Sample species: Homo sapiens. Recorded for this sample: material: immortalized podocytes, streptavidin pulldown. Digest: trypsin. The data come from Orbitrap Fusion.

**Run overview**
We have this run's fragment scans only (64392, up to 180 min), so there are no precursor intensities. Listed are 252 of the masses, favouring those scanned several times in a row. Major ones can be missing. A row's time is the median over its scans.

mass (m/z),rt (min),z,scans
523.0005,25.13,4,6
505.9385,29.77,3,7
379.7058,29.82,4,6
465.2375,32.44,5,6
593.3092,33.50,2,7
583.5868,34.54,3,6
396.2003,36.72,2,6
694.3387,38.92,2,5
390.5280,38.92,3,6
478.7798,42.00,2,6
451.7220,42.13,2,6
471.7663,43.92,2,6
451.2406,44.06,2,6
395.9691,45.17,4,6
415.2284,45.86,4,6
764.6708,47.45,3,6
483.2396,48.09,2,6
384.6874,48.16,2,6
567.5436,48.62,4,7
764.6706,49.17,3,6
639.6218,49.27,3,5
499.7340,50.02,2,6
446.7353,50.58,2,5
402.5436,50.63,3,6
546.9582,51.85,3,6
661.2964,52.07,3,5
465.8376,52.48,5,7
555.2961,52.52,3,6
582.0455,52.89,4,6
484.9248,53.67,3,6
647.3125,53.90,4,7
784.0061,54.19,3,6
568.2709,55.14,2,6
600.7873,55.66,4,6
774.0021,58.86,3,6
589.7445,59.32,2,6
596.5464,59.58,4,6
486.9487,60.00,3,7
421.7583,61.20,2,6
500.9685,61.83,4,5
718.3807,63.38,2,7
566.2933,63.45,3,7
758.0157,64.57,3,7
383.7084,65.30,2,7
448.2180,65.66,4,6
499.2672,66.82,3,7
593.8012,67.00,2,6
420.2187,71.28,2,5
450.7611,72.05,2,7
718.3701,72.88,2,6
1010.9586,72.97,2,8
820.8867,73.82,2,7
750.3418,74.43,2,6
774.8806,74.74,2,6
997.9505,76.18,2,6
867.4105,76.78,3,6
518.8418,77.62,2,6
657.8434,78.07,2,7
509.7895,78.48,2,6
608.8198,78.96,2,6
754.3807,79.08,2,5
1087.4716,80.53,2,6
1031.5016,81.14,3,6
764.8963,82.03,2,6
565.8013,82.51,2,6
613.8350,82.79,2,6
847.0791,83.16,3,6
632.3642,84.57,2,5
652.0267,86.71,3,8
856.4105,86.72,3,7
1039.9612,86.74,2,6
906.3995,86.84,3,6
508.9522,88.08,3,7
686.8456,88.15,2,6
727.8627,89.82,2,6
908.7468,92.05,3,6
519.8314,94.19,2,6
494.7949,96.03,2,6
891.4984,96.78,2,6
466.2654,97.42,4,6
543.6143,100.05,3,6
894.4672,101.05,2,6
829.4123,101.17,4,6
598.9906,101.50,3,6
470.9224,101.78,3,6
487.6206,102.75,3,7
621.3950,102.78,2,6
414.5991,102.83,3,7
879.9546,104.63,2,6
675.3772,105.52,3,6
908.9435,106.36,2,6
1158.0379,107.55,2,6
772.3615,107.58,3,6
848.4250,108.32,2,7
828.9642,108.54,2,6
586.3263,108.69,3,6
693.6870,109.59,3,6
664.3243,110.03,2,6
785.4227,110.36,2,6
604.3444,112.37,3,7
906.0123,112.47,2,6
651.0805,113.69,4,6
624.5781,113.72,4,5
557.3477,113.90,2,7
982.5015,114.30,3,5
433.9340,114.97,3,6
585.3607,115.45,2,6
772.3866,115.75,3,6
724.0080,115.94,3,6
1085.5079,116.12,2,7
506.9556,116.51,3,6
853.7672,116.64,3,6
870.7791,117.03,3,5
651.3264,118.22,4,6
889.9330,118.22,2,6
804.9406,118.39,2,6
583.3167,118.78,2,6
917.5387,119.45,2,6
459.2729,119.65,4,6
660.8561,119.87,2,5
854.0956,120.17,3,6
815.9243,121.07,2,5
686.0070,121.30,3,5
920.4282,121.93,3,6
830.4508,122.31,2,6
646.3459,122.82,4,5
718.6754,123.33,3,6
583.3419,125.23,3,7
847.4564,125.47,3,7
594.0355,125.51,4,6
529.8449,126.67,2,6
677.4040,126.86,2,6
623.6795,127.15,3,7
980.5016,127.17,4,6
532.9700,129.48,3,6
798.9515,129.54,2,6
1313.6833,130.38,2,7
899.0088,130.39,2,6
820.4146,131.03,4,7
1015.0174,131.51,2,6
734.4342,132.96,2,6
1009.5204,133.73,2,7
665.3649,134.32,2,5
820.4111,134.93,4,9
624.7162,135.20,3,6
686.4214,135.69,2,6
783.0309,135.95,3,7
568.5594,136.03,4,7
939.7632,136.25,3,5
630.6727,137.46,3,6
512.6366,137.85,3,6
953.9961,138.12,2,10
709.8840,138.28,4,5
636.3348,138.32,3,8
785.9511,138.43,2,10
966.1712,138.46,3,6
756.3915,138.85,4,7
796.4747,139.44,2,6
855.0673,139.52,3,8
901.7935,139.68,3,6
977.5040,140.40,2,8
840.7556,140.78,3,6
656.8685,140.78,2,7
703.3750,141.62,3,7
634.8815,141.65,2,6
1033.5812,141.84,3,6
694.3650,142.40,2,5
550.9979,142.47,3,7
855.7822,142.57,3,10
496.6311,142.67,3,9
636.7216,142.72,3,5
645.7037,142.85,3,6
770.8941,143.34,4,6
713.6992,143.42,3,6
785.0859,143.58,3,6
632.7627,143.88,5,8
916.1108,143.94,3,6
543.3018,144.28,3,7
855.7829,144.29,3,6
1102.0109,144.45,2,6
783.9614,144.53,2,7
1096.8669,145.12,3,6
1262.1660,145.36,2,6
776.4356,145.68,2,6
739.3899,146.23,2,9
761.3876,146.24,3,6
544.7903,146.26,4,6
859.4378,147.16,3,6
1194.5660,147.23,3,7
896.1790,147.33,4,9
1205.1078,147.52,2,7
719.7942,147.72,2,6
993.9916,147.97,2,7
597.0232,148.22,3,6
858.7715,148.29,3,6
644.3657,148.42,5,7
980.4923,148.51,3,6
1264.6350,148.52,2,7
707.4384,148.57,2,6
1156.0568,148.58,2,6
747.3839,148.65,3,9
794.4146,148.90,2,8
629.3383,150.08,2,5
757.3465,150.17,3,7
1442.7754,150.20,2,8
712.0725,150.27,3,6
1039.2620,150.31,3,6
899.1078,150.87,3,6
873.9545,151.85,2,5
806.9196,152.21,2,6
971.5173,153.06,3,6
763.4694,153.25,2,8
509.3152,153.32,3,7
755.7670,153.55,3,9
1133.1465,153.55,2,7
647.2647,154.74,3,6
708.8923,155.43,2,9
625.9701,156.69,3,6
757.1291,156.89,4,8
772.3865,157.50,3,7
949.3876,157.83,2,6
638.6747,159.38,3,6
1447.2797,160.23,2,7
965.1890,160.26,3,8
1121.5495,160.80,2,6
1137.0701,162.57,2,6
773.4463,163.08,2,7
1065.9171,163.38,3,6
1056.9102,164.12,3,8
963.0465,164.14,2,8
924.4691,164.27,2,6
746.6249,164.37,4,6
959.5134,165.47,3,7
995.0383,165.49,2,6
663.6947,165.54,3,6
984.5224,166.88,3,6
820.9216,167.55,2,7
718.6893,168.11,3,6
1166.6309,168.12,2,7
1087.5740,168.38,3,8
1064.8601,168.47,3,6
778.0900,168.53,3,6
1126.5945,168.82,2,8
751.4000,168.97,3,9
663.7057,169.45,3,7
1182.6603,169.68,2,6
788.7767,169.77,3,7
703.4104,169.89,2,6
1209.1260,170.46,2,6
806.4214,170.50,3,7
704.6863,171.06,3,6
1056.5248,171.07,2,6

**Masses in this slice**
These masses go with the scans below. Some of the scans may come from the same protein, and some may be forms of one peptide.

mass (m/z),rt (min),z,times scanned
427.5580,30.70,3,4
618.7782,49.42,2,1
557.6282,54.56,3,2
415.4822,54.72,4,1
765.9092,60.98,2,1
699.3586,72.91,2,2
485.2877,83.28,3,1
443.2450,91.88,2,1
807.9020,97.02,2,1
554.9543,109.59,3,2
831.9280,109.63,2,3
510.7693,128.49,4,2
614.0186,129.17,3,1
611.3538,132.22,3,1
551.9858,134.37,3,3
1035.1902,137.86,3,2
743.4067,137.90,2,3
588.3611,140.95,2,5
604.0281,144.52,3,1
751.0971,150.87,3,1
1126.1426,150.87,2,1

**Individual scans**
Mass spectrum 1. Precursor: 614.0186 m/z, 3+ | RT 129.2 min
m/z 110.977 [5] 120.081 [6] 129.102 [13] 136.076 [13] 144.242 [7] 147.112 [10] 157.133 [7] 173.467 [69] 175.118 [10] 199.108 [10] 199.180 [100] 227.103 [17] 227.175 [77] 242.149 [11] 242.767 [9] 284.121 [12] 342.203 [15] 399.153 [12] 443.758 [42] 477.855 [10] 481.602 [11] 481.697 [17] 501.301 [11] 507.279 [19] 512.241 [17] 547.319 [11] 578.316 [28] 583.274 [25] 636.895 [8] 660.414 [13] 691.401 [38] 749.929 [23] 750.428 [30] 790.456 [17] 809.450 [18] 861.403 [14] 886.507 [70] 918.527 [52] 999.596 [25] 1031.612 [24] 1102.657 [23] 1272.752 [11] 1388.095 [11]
Peptide candidates:
- ILDPEGLALGAVIASSK(cm)K: 70%
Protein: pre-rRNA 2'-O-ribose RNA methyltransferase FTSJ3 (FTSJ3, Q8IY81), if the peptide is right
Interpreted peaks: y1-H2O at 129.102 | y1 at 147.112 | int(PE-CO) at 199.108 | a2 at 199.180 | int(PE) at 227.103 | b2 at 227.175 | int(GLA) at 242.149 | b3 at 342.203 | int(DPEG) at 399.153 | y4 at 507.279 | y5 at 578.316 | y6 at 691.401 | y15²⁺ at 749.929 | y15²⁺+i at 750.428 | b8 at 809.450 | y9 at 918.527 | y10 at 1031.612 | y11 at 1102.657 | y13 at 1272.752

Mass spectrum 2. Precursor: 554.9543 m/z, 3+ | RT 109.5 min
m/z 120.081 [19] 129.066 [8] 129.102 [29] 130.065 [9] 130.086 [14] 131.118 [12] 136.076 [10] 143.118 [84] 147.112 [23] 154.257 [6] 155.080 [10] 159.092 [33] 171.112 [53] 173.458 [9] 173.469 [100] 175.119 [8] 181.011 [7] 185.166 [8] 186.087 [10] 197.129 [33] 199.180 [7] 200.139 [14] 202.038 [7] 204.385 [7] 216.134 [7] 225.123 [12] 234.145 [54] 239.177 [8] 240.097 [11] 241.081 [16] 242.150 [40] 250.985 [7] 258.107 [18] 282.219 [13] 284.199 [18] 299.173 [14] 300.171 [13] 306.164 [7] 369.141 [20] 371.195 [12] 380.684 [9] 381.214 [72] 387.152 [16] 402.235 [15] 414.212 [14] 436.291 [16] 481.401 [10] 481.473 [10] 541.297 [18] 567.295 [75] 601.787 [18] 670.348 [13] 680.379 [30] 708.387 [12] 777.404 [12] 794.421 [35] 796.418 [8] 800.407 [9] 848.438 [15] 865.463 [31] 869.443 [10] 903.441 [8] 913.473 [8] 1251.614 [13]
Peptide candidates:
- AVLQEEQANLWFSK: 99%
Protein: pre-rRNA 2'-O-ribose RNA methyltransferase FTSJ3 (FTSJ3, Q8IY81)
Interpreted peaks: Imm-F at 120.081 | y1-H2O at 129.102 | y1-NH3 at 130.086 | a2 at 143.118 | y1 at 147.112 | Imm-W at 159.092 | b2 at 171.112 | int(AN) at 186.087 | y2-H2O at 216.134 | y2 at 234.145 | int(QE-H2O) at 240.097 | int(LQ) at 242.150 | int(QE) at 258.107 | b3 at 284.199 | int(ANL) at 299.173 | int(LW) at 300.171 | int(QEE-H2O) at 369.141 | int(LQE) at 371.195 | y3 at 381.214 | int(QEE) at 387.152 | int(NLW) at 414.212 | b5 at 541.297 | y4 at 567.295 | b6 at 670.348 | y5 at 680.379 | y6-NH3 at 777.404 | y6 at 794.421 | y13²⁺ at 796.418 | y7-NH3 at 848.438 | y7 at 865.463 | b8 at 869.443 | y10 at 1251.614

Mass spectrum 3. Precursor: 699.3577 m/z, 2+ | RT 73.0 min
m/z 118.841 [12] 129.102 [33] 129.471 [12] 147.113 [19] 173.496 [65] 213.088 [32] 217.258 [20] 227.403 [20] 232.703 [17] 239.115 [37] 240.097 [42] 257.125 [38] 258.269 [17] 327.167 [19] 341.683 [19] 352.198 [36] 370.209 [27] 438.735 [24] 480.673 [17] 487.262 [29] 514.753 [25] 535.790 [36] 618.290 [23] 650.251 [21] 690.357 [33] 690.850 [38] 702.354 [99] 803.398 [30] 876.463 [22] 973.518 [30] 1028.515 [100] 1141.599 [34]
Peptide candidates:
- QQLPQTPPSC(cm)LK: 90%
Protein: pre-rRNA 2'-O-ribose RNA methyltransferase FTSJ3 (FTSJ3, Q8IY81)
Interpreted peaks: y1-H2O at 129.102 | y1 at 147.113 | b2-H2O at 239.115 | b2-NH3 at 240.097 | b2 at 257.125 | int(PQT) at 327.167 | b3-H2O at 352.198 | b3 at 370.209 | y9²⁺ at 514.753 | prec-H2O²⁺ at 690.357 | prec-NH3²⁺ at 690.850 | y6 at 702.354 | y7 at 803.398 | y9 at 1028.515 | y10 at 1141.599

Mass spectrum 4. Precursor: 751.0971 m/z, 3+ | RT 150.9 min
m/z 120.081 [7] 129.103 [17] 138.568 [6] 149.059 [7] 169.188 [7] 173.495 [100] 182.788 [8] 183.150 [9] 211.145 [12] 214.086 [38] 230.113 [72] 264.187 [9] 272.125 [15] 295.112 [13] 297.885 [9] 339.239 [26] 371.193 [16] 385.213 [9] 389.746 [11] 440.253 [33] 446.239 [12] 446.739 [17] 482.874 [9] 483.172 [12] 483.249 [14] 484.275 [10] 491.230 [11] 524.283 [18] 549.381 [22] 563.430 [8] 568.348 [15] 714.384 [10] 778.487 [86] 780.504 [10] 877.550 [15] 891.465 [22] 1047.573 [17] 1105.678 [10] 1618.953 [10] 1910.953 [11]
Peptide candidates:
- FM(ox)PVSSLIVGVDLVPIKPLPN: 99%
Protein: pre-rRNA 2'-O-ribose RNA methyltransferase FTSJ3 (FTSJ3, Q8IY81)
Interpreted peaks: Imm-F at 120.081 | int(PI-CO) at 183.150 | int(PI) at 211.145 | y2 at 230.113 | int(GVD) at 272.125 | b2 at 295.112 | int(PIK) at 339.239 | int(PVSS) at 371.193 | int(GVDL) at 385.213 | y7²⁺ at 389.746 | y4 at 440.253 | int(PVSSL) at 484.275 | b4 at 491.230 | int(PIKPL) at 549.381 | y5 at 568.348 | b7-CH4SO at 714.384 | y7 at 778.487 | y8 at 877.550 | b8 at 891.465 | b10 at 1047.573 | y10 at 1105.678

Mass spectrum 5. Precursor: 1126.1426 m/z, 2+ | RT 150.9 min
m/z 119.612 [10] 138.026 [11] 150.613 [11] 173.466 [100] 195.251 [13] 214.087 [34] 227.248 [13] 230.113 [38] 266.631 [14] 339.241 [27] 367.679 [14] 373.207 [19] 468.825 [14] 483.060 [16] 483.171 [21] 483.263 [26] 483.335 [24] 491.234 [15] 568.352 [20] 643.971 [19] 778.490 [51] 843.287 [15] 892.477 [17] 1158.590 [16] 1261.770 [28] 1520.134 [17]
Same neutral mass as scan 4, in a different charge state and at about the same time. Shared peaks include that scan's b4, y2, y5 and y7.
Peptide candidates:
- FM(ox)PVSSLIVGVDLVPIKPLPN: 90%
Protein: pre-rRNA 2'-O-ribose RNA methyltransferase FTSJ3 (FTSJ3, Q8IY81)
Interpreted peaks: y2 at 230.113 | int(PIK) at 339.241 | b4 at 491.234 | y5 at 568.352 | y7 at 778.490 | y12 at 1261.770

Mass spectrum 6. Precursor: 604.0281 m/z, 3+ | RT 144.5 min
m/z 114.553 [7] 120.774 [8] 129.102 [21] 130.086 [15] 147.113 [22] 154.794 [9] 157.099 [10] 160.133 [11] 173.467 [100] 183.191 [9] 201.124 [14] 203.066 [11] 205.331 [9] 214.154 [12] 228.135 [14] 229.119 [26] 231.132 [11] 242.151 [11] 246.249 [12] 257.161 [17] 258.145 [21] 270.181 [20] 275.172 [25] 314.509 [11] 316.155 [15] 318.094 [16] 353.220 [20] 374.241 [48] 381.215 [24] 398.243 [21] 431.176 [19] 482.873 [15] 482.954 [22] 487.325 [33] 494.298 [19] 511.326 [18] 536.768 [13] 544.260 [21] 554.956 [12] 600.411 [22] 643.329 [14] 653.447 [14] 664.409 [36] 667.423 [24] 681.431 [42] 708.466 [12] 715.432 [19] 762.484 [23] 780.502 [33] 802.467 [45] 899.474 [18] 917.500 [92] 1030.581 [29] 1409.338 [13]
Peptide candidates:
- QIGVLLGVLDSDIIVQK: 99%
Protein: Dyslexia-associated protein KIAA0319-like protein (KIAA0319L, Q8IZA0)
Interpreted peaks: y1-H2O at 129.102 | y1-NH3 at 130.086 | y1 at 147.113 | int(GV) at 157.099 | int(LD-CO) at 201.124 | int(DS) at 203.066 | a2 at 214.154 | int(VQ) at 228.135 | int(LD) at 229.119 | b2 at 242.151 | y2-H2O at 257.161 | y2-NH3 at 258.145 | int(IGV) at 270.181 | y2 at 275.172 | int(DSD) at 318.094 | y3 at 374.241 | b4-NH3 at 381.215 | b4 at 398.243 | int(LDSD) at 431.176 | y4 at 487.325 | b5-NH3 at 494.298 | b5 at 511.326 | y5 at 600.411 | b7-NH3 at 664.409 | b7 at 681.431 | y6 at 715.432 | b8-H2O at 762.484 | b8 at 780.502 | y7 at 802.467 | y8 at 917.500 | y9 at 1030.581

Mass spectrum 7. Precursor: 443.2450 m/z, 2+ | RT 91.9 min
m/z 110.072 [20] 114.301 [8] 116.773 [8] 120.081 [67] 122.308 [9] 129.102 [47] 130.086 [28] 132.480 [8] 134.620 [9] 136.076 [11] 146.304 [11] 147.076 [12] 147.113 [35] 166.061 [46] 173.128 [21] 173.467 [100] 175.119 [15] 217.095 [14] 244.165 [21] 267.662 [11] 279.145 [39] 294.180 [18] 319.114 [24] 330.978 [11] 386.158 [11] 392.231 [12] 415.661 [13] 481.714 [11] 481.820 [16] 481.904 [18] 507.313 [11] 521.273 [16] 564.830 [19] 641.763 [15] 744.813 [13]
Peptide candidates:
- (fo)-HLLEAFK: 90%
Protein: Lysine-specific demethylase PHF2 (PHF2, O75151) (or a close relative)
Interpreted peaks: Imm-H at 110.072 | Imm-F at 120.081 | y1-H2O at 129.102 | y1-NH3 at 130.086 | y1 at 147.113 | b1 at 166.061 | b2 at 279.145 | y2 at 294.180 | b3 at 392.231 | b4 at 521.273

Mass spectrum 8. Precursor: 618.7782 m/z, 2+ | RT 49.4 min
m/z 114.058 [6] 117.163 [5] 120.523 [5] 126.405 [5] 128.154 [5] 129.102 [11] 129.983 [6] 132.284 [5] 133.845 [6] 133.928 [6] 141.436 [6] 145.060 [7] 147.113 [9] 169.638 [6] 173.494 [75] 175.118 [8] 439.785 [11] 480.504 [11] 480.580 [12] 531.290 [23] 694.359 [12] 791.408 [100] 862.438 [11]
Peptide candidates:
- GSDDAPYSPTAR: 99%
Protein: Lysine-specific demethylase PHF2 (PHF2, O75151)
Interpreted peaks: b2 at 145.060 | y1 at 175.118 | y5 at 531.290 | y6 at 694.359 | y7 at 791.408 | y8 at 862.438

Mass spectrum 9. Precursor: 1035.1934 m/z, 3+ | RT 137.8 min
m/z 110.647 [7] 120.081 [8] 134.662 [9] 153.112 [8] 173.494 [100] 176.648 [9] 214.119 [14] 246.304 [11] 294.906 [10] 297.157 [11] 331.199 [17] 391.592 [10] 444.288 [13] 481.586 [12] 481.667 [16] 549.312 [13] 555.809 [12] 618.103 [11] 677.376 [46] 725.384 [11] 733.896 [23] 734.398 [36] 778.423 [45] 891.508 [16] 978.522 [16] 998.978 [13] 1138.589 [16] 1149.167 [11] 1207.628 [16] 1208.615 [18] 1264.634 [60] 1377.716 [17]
Peptide candidates:
- AAAYNLVQHGITNLC(cm)VIGGDGSLTGANIFR: 90%
Protein: ATP-dependent 6-phosphofructokinase, liver type (PFKL, P17858)
Interpreted peaks: Imm-F at 120.081 | b3 at 214.119 | y4 at 549.312 | y6 at 677.376 | b14-NH3²⁺ at 725.384 | b14²⁺ at 733.896 | b14²⁺+i at 734.398 | y7 at 778.423 | y8 at 891.508 | y9 at 978.522 | b11 at 1138.589 | y12 at 1207.628 | y13 at 1264.634 | y14 at 1377.716

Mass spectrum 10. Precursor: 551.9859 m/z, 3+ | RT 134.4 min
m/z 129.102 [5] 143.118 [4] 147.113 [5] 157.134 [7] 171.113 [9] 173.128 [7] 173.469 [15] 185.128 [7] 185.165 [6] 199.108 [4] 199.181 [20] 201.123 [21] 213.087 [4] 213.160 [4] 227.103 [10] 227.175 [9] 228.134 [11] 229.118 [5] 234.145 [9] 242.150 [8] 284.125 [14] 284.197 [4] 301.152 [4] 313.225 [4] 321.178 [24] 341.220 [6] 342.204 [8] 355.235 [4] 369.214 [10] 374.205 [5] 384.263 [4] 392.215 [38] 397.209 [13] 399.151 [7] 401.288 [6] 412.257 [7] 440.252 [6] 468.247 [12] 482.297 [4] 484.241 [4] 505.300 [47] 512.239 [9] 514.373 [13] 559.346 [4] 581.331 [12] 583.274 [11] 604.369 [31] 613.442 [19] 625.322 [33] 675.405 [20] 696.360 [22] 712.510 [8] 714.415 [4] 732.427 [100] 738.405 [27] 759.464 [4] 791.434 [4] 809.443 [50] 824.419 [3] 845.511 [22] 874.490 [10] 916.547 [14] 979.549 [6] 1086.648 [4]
Peptide candidates:
- ILDPEGLALGAVIASSK: 99%
Protein: pre-rRNA 2'-O-ribose RNA methyltransferase FTSJ3 (FTSJ3, Q8IY81)
Interpreted peaks: y1-H2O at 129.102 | int(GL-CO) at 143.118 | y1 at 147.113 | int(LA-CO) at 157.134 | int(GL) at 171.113 | int(LA) at 185.128 | int(VI-CO) at 185.165 | int(PE-CO) at 199.108 | a2 at 199.181 | int(DP) at 213.087 | int(VI) at 213.160 | int(PE) at 227.103 | b2 at 227.175 | int(GAV) at 228.134 | int(LD) at 229.118 | y2 at 234.145 | int(GLA) at 242.150 | int(PEG) at 284.125 | int(AVI) at 284.197 | y3 at 321.178 | int(LGAV) at 341.220 | b3 at 342.204 | int(GLAL) at 355.235 | y4-H2O at 374.205 | y4 at 392.215 | int(PEGL) at 397.209 | int(DPEG) at 399.151 | int(PEGLA) at 468.247 | y5 at 505.300 | int(PEGLAL) at 581.331 | y6 at 604.369 | b6 at 625.322 | y7 at 675.405 | y8-H2O at 714.415 | y8 at 732.427 | b7 at 738.405 | b8-H2O at 791.434 | b8 at 809.443 | y9 at 845.511 | y10 at 916.547 | b10 at 979.549 | y12 at 1086.648
Probable second peptide in the scan: TVETVEGGGLVVILLR (3+, m/z 552.33): b2 at 201.123 | y3 at 401.288 | y4 at 514.373 | y5 at 613.442 | y6 at 712.510

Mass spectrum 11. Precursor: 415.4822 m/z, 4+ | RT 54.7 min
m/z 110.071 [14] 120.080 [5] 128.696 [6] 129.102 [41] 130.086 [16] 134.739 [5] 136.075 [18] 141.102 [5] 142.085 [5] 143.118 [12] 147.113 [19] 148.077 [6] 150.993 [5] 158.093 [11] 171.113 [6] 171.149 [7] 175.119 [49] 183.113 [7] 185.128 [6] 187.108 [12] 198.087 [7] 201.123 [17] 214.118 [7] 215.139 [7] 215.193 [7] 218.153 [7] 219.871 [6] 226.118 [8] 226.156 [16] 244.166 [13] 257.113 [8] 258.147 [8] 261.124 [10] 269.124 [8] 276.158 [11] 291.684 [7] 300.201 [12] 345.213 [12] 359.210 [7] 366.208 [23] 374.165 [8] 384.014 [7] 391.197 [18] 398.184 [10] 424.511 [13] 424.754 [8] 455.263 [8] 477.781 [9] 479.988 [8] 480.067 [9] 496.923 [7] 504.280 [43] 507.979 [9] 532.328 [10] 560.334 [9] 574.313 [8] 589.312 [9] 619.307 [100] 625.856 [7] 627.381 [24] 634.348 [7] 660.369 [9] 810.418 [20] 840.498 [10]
Peptide candidates:
- KKAEAVVNTVDISER: 99%
Protein: pre-rRNA 2'-O-ribose RNA methyltransferase FTSJ3 (FTSJ3, Q8IY81)
Interpreted peaks: b2²⁺ at 129.102 | y1-NH3 at 158.093 | y1 at 175.119 | y3-NH3 at 374.165 | y3 at 391.197 | y4 at 504.280 | y5 at 619.307 | b12-H2O²⁺ at 625.856 | b6 at 627.381 | b8 at 840.498

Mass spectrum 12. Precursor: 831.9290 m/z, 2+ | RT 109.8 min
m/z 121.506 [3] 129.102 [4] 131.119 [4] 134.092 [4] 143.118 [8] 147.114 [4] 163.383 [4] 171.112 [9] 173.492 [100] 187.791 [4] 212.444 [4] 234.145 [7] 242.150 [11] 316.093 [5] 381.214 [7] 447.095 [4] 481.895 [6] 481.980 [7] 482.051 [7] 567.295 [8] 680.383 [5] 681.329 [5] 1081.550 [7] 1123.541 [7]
The same neutral mass as scan 2, in a different charge state and at about the same time. Shared peaks include that scan's b2, y1, y2, y3, y4 and y5.
Peptide candidates:
- AVLQEEQANLWFSK: 90%
Protein: pre-rRNA 2'-O-ribose RNA methyltransferase FTSJ3 (FTSJ3, Q8IY81)
Interpreted peaks: y1-H2O at 129.102 | a2 at 143.118 | y1 at 147.114 | b2 at 171.112 | y2 at 234.145 | y3 at 381.214 | y4 at 567.295 | y5 at 680.383 | y11-H2O²⁺ at 681.329

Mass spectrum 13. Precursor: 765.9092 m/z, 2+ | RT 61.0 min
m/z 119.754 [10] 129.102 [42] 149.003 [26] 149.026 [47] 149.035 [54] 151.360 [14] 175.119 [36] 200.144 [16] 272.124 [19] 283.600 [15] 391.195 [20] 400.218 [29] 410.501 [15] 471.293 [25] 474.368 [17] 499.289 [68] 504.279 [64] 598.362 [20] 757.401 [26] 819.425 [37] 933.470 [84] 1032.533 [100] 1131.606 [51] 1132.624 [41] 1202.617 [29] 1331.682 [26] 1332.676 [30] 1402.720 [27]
Against scan 11, the neutral mass is about 128.10 Da lighter. Recurring here: that scan's y1, y3 and y4. Moved by the same mass: scan 11's b6 to 499.289 (b5 here).
Peptide candidates:
- KAEAVVNTVDISER: 99%
Protein: pre-rRNA 2'-O-ribose RNA methyltransferase FTSJ3 (FTSJ3, Q8IY81)
Interpreted peaks: y1 at 175.119 | int(AEA) at 272.124 | y3 at 391.195 | b4 at 400.218 | a5 at 471.293 | b5 at 499.289 | y4 at 504.279 | b6 at 598.362 | prec-NH3²⁺ at 757.401 | y7 at 819.425 | y8 at 933.470 | y9 at 1032.533 | y10 at 1131.606 | y11 at 1202.617 | y12 at 1331.682 | y12+i at 1332.676 | y13 at 1402.720

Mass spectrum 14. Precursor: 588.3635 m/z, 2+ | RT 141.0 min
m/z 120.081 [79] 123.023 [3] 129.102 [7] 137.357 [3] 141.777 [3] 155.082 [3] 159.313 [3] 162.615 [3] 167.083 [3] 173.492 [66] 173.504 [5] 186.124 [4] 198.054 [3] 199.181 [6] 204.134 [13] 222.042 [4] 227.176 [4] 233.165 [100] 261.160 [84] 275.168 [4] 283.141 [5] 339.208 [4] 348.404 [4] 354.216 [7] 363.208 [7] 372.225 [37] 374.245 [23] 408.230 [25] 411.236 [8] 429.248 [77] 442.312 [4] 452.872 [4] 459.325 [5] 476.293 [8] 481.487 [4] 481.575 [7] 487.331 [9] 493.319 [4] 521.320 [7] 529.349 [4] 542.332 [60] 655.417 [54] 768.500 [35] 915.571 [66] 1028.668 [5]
Peptide candidates:
- FLFLLLGPAGK: 99%
Protein: Sodium bicarbonate cotransporter 3 (SLC4A7, Q9Y6M7)
Interpreted peaks: Imm-F at 120.081 | y1-H2O at 129.102 | int(GP) at 155.082 | y2-H2O at 186.124 | int(LL-CO) at 199.181 | y2 at 204.134 | int(LL) at 227.176 | a2 at 233.165 | b2 at 261.160 | int(GPAG) at 283.141 | y4-H2O at 354.216 | y4 at 372.225 | int(LFL) at 374.245 | b3 at 408.230 | y5 at 429.248 | int(LFLL) at 487.331 | a4 at 493.319 | b4 at 521.320 | y6 at 542.332 | y7 at 655.417 | y8 at 768.500 | y9 at 915.571

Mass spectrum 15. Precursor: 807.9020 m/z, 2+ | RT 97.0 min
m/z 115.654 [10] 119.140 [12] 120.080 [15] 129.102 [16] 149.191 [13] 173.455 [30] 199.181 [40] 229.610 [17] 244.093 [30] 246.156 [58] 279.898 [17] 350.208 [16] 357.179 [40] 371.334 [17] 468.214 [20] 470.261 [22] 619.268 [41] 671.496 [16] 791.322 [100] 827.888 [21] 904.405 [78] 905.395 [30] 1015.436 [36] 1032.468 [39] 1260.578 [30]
Peptide candidates:
- LLQDLQLGDEEDAR: 99%
Protein: Ribosome biogenesis protein BMS1 homolog (BMS1, Q14692)
Interpreted peaks: a2 at 199.181 | int(QD) at 244.093 | y2 at 246.156 | int(LQD) at 357.179 | b4 at 470.261 | y5 at 619.268 | y7 at 791.322 | y8 at 904.405 | y9-NH3 at 1015.436 | y9 at 1032.468 | y11 at 1260.578

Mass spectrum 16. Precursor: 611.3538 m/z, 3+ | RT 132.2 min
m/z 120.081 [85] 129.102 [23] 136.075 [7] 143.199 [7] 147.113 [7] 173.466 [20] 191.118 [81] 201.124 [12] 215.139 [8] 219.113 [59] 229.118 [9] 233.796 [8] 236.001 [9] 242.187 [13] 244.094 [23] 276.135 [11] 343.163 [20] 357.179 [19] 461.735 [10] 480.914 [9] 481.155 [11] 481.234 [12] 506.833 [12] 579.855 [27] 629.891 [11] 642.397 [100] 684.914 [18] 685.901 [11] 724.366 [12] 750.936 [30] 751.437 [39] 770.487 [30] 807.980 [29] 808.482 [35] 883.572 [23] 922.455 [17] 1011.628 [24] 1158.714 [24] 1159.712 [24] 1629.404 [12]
Peptide candidates:
- AFLDQVFQLKPGLSLR: 90%
Protein: Guanine nucleotide exchange factor C9orf72 (C9orf72, Q96LT7)
Interpreted peaks: Imm-F at 120.081 | a2 at 191.118 | int(LS) at 201.124 | b2 at 219.113 | int(LD) at 229.118 | int(LK) at 242.187 | int(DQ) at 244.094 | int(FQ) at 276.135 | int(DQV) at 343.163 | int(LDQ) at 357.179 | y10²⁺ at 579.855 | y6 at 642.397 | y12-NH3²⁺ at 684.914 | y13²⁺ at 750.936 | y13²⁺+i at 751.437 | y7 at 770.487 | y8 at 883.572 | y9 at 1011.628 | y10 at 1158.714 | y10+i at 1159.712

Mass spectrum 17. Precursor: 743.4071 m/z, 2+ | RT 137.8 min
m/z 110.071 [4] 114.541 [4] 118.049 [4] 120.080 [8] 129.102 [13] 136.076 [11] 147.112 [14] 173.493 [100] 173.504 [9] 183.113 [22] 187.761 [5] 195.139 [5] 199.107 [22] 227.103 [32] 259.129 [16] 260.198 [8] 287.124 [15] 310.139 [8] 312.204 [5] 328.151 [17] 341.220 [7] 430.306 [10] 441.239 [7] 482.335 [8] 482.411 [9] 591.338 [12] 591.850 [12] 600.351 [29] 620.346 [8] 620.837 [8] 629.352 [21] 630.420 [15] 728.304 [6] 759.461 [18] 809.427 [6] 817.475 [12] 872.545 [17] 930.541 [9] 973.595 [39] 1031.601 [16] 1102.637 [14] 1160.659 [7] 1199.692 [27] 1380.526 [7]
Peptide candidates:
- EPTLLGFHTASGKK: 70%
Protein: Breast cancer type 2 susceptibility protein (BRCA2, P51587), if the peptide is right
Interpreted peaks: Imm-H at 110.071 | Imm-F at 120.080 | y1-H2O at 129.102 | y1 at 147.112 | a2 at 199.107 | b2 at 227.103 | b3-H2O at 310.139 | b3 at 328.151 | b4 at 441.239 | y6 at 591.338

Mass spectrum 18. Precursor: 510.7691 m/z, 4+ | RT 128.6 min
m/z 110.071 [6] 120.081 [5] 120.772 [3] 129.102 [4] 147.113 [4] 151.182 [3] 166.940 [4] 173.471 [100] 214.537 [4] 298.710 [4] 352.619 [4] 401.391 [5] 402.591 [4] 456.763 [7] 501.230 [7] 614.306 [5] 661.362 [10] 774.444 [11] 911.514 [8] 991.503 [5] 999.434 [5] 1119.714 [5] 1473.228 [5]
Peptide candidates:
- NKEELAC(cm)ALVHILQSTGR: 90%
Protein: Ras GTPase-activating protein nGAP (RASAL2, Q9UJF2)
Interpreted peaks: Imm-H at 110.071 | b4 at 501.230 | b5 at 614.306 | y6 at 661.362 | y7 at 774.444 | y8 at 911.514

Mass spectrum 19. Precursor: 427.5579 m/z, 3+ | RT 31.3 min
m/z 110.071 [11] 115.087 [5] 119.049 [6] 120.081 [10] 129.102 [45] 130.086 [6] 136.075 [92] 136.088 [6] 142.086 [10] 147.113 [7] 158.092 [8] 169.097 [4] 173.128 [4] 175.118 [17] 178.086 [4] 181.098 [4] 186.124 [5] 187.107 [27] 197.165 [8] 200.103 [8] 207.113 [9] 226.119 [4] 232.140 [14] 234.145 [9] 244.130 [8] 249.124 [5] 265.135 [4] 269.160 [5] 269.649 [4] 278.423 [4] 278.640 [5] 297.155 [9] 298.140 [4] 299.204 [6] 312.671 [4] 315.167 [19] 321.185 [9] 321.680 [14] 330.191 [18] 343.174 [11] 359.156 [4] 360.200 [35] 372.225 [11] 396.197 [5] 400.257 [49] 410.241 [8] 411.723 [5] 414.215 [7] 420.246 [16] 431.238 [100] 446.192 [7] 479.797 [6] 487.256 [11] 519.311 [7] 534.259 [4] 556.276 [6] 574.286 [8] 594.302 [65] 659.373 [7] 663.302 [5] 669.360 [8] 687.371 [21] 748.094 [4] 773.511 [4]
Peptide candidates:
- KGK(cm)DSLYAQGR: 55%
- K(cm)GKDSLYAQGR: 20%
Localization is not certain.
Protein: Ribosomal protein eL42-like (RPL36AL, Q969Q0), if the peptide is right
Interpreted peaks (best match): Imm-Y at 136.075 | y1-NH3 at 158.092 | b2-NH3 at 169.097 | y1 at 175.118 | b2 at 186.124 | int(AQ) at 200.103 | y2 at 232.140 | b4²⁺ at 244.130 | b5-H2O²⁺ at 278.640 | y3-NH3 at 343.174 | int(GK(cm)D) at 359.156 | y3 at 360.200 | b3 at 372.225 | y4-NH3 at 414.215 | y4 at 431.238 | int(GK(cm)DS) at 446.192 | b4 at 487.256 | b5-H2O at 556.276 | b5 at 574.286 | y5 at 594.302 | a6 at 659.373 | b6-H2O at 669.360 | b6 at 687.371

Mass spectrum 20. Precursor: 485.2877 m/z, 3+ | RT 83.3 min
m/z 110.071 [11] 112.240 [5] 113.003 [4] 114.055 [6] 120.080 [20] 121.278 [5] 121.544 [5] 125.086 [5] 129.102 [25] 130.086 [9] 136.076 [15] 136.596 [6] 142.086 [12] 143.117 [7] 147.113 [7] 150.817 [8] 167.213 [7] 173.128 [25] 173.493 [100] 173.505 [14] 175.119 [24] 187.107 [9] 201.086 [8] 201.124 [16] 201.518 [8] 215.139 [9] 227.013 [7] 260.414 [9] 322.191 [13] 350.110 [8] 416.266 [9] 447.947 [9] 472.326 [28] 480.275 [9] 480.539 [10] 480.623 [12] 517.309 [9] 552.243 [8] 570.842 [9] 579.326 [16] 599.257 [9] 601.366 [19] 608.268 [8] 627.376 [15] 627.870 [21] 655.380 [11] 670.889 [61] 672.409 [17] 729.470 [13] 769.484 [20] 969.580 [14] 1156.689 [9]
Peptide candidates:
- LSQRPTVAELLAR: 99%
Protein: Phosphatase and actin regulator 4 (PHACTR4, Q8IZ21)
Interpreted peaks: a2 at 173.128 | y1 at 175.119 | b2 at 201.124 | y4 at 472.326 | y5 at 601.366 | y11²⁺ at 627.376 | y6-NH3 at 655.380 | y12²⁺ at 670.889 | y6 at 672.409 | y9 at 969.580

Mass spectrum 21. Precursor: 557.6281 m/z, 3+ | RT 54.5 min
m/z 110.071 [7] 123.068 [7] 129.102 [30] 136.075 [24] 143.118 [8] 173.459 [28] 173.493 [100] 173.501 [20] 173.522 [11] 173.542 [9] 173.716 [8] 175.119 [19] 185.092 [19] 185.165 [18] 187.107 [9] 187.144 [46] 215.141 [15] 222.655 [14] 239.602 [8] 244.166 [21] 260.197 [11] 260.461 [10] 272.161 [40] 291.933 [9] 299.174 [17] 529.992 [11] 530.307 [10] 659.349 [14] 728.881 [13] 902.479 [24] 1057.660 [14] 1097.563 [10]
Peptide candidates: unknown

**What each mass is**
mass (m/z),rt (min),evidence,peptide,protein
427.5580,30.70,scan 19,KGK(cm)DSLYAQGR (uncertain),"RPL36AL, if the peptide is right"
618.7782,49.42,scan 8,GSDDAPYSPTAR,PHF2
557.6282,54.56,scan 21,no label,-
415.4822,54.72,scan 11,KKAEAVVNTVDISER,FTSJ3
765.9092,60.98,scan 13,KAEAVVNTVDISER,FTSJ3
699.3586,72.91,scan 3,QQLPQTPPSC(cm)LK,FTSJ3
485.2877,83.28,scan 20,LSQRPTVAELLAR,PHACTR4
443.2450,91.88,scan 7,(fo)-HLLEAFK,PHF2 (or a close relative)
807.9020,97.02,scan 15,LLQDLQLGDEEDAR,BMS1
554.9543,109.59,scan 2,AVLQEEQANLWFSK,FTSJ3
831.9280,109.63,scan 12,AVLQEEQANLWFSK,FTSJ3
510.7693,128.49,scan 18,NKEELAC(cm)ALVHILQSTGR,RASAL2
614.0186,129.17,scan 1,ILDPEGLALGAVIASSK(cm)K (uncertain),"FTSJ3, if the peptide is right"
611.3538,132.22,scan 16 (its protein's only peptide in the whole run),AFLDQVFQLKPGLSLR,C9orf72 (rests on one peptide)
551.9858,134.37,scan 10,ILDPEGLALGAVIASSK,FTSJ3
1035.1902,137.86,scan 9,AAAYNLVQHGITNLC(cm)VIGGDGSLTGANIFR,PFKL
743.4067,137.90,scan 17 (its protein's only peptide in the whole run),EPTLLGFHTASGKK (uncertain),"BRCA2, if the peptide is right (rests on one peptide)"
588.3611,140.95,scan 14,FLFLLLGPAGK,SLC4A7
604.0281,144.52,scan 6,QIGVLLGVLDSDIIVQK,KIAA0319L
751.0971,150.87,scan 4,FM(ox)PVSSLIVGVDLVPIKPLPN,FTSJ3
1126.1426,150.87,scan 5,FM(ox)PVSSLIVGVDLVPIKPLPN,FTSJ3

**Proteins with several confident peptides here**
- Scans 2, 3, 4, 5, 10, 11, 12 and 13: 6 peptides of pre-rRNA 2'-O-ribose RNA methyltransferase FTSJ3 (FTSJ3, Q8IY81). These scans cover residues 65-85, 519-532, 568-579, 662-678 and 762-776 of its 847 residues. Scan 1 may belong here too.
- Scans 7 and 8: 2 peptides of Lysine-specific demethylase PHF2 (PHF2, O75151). These scans cover residues 376-382 and 898-909 of its 1096 residues. 1 of the peptides could also come from a close relative.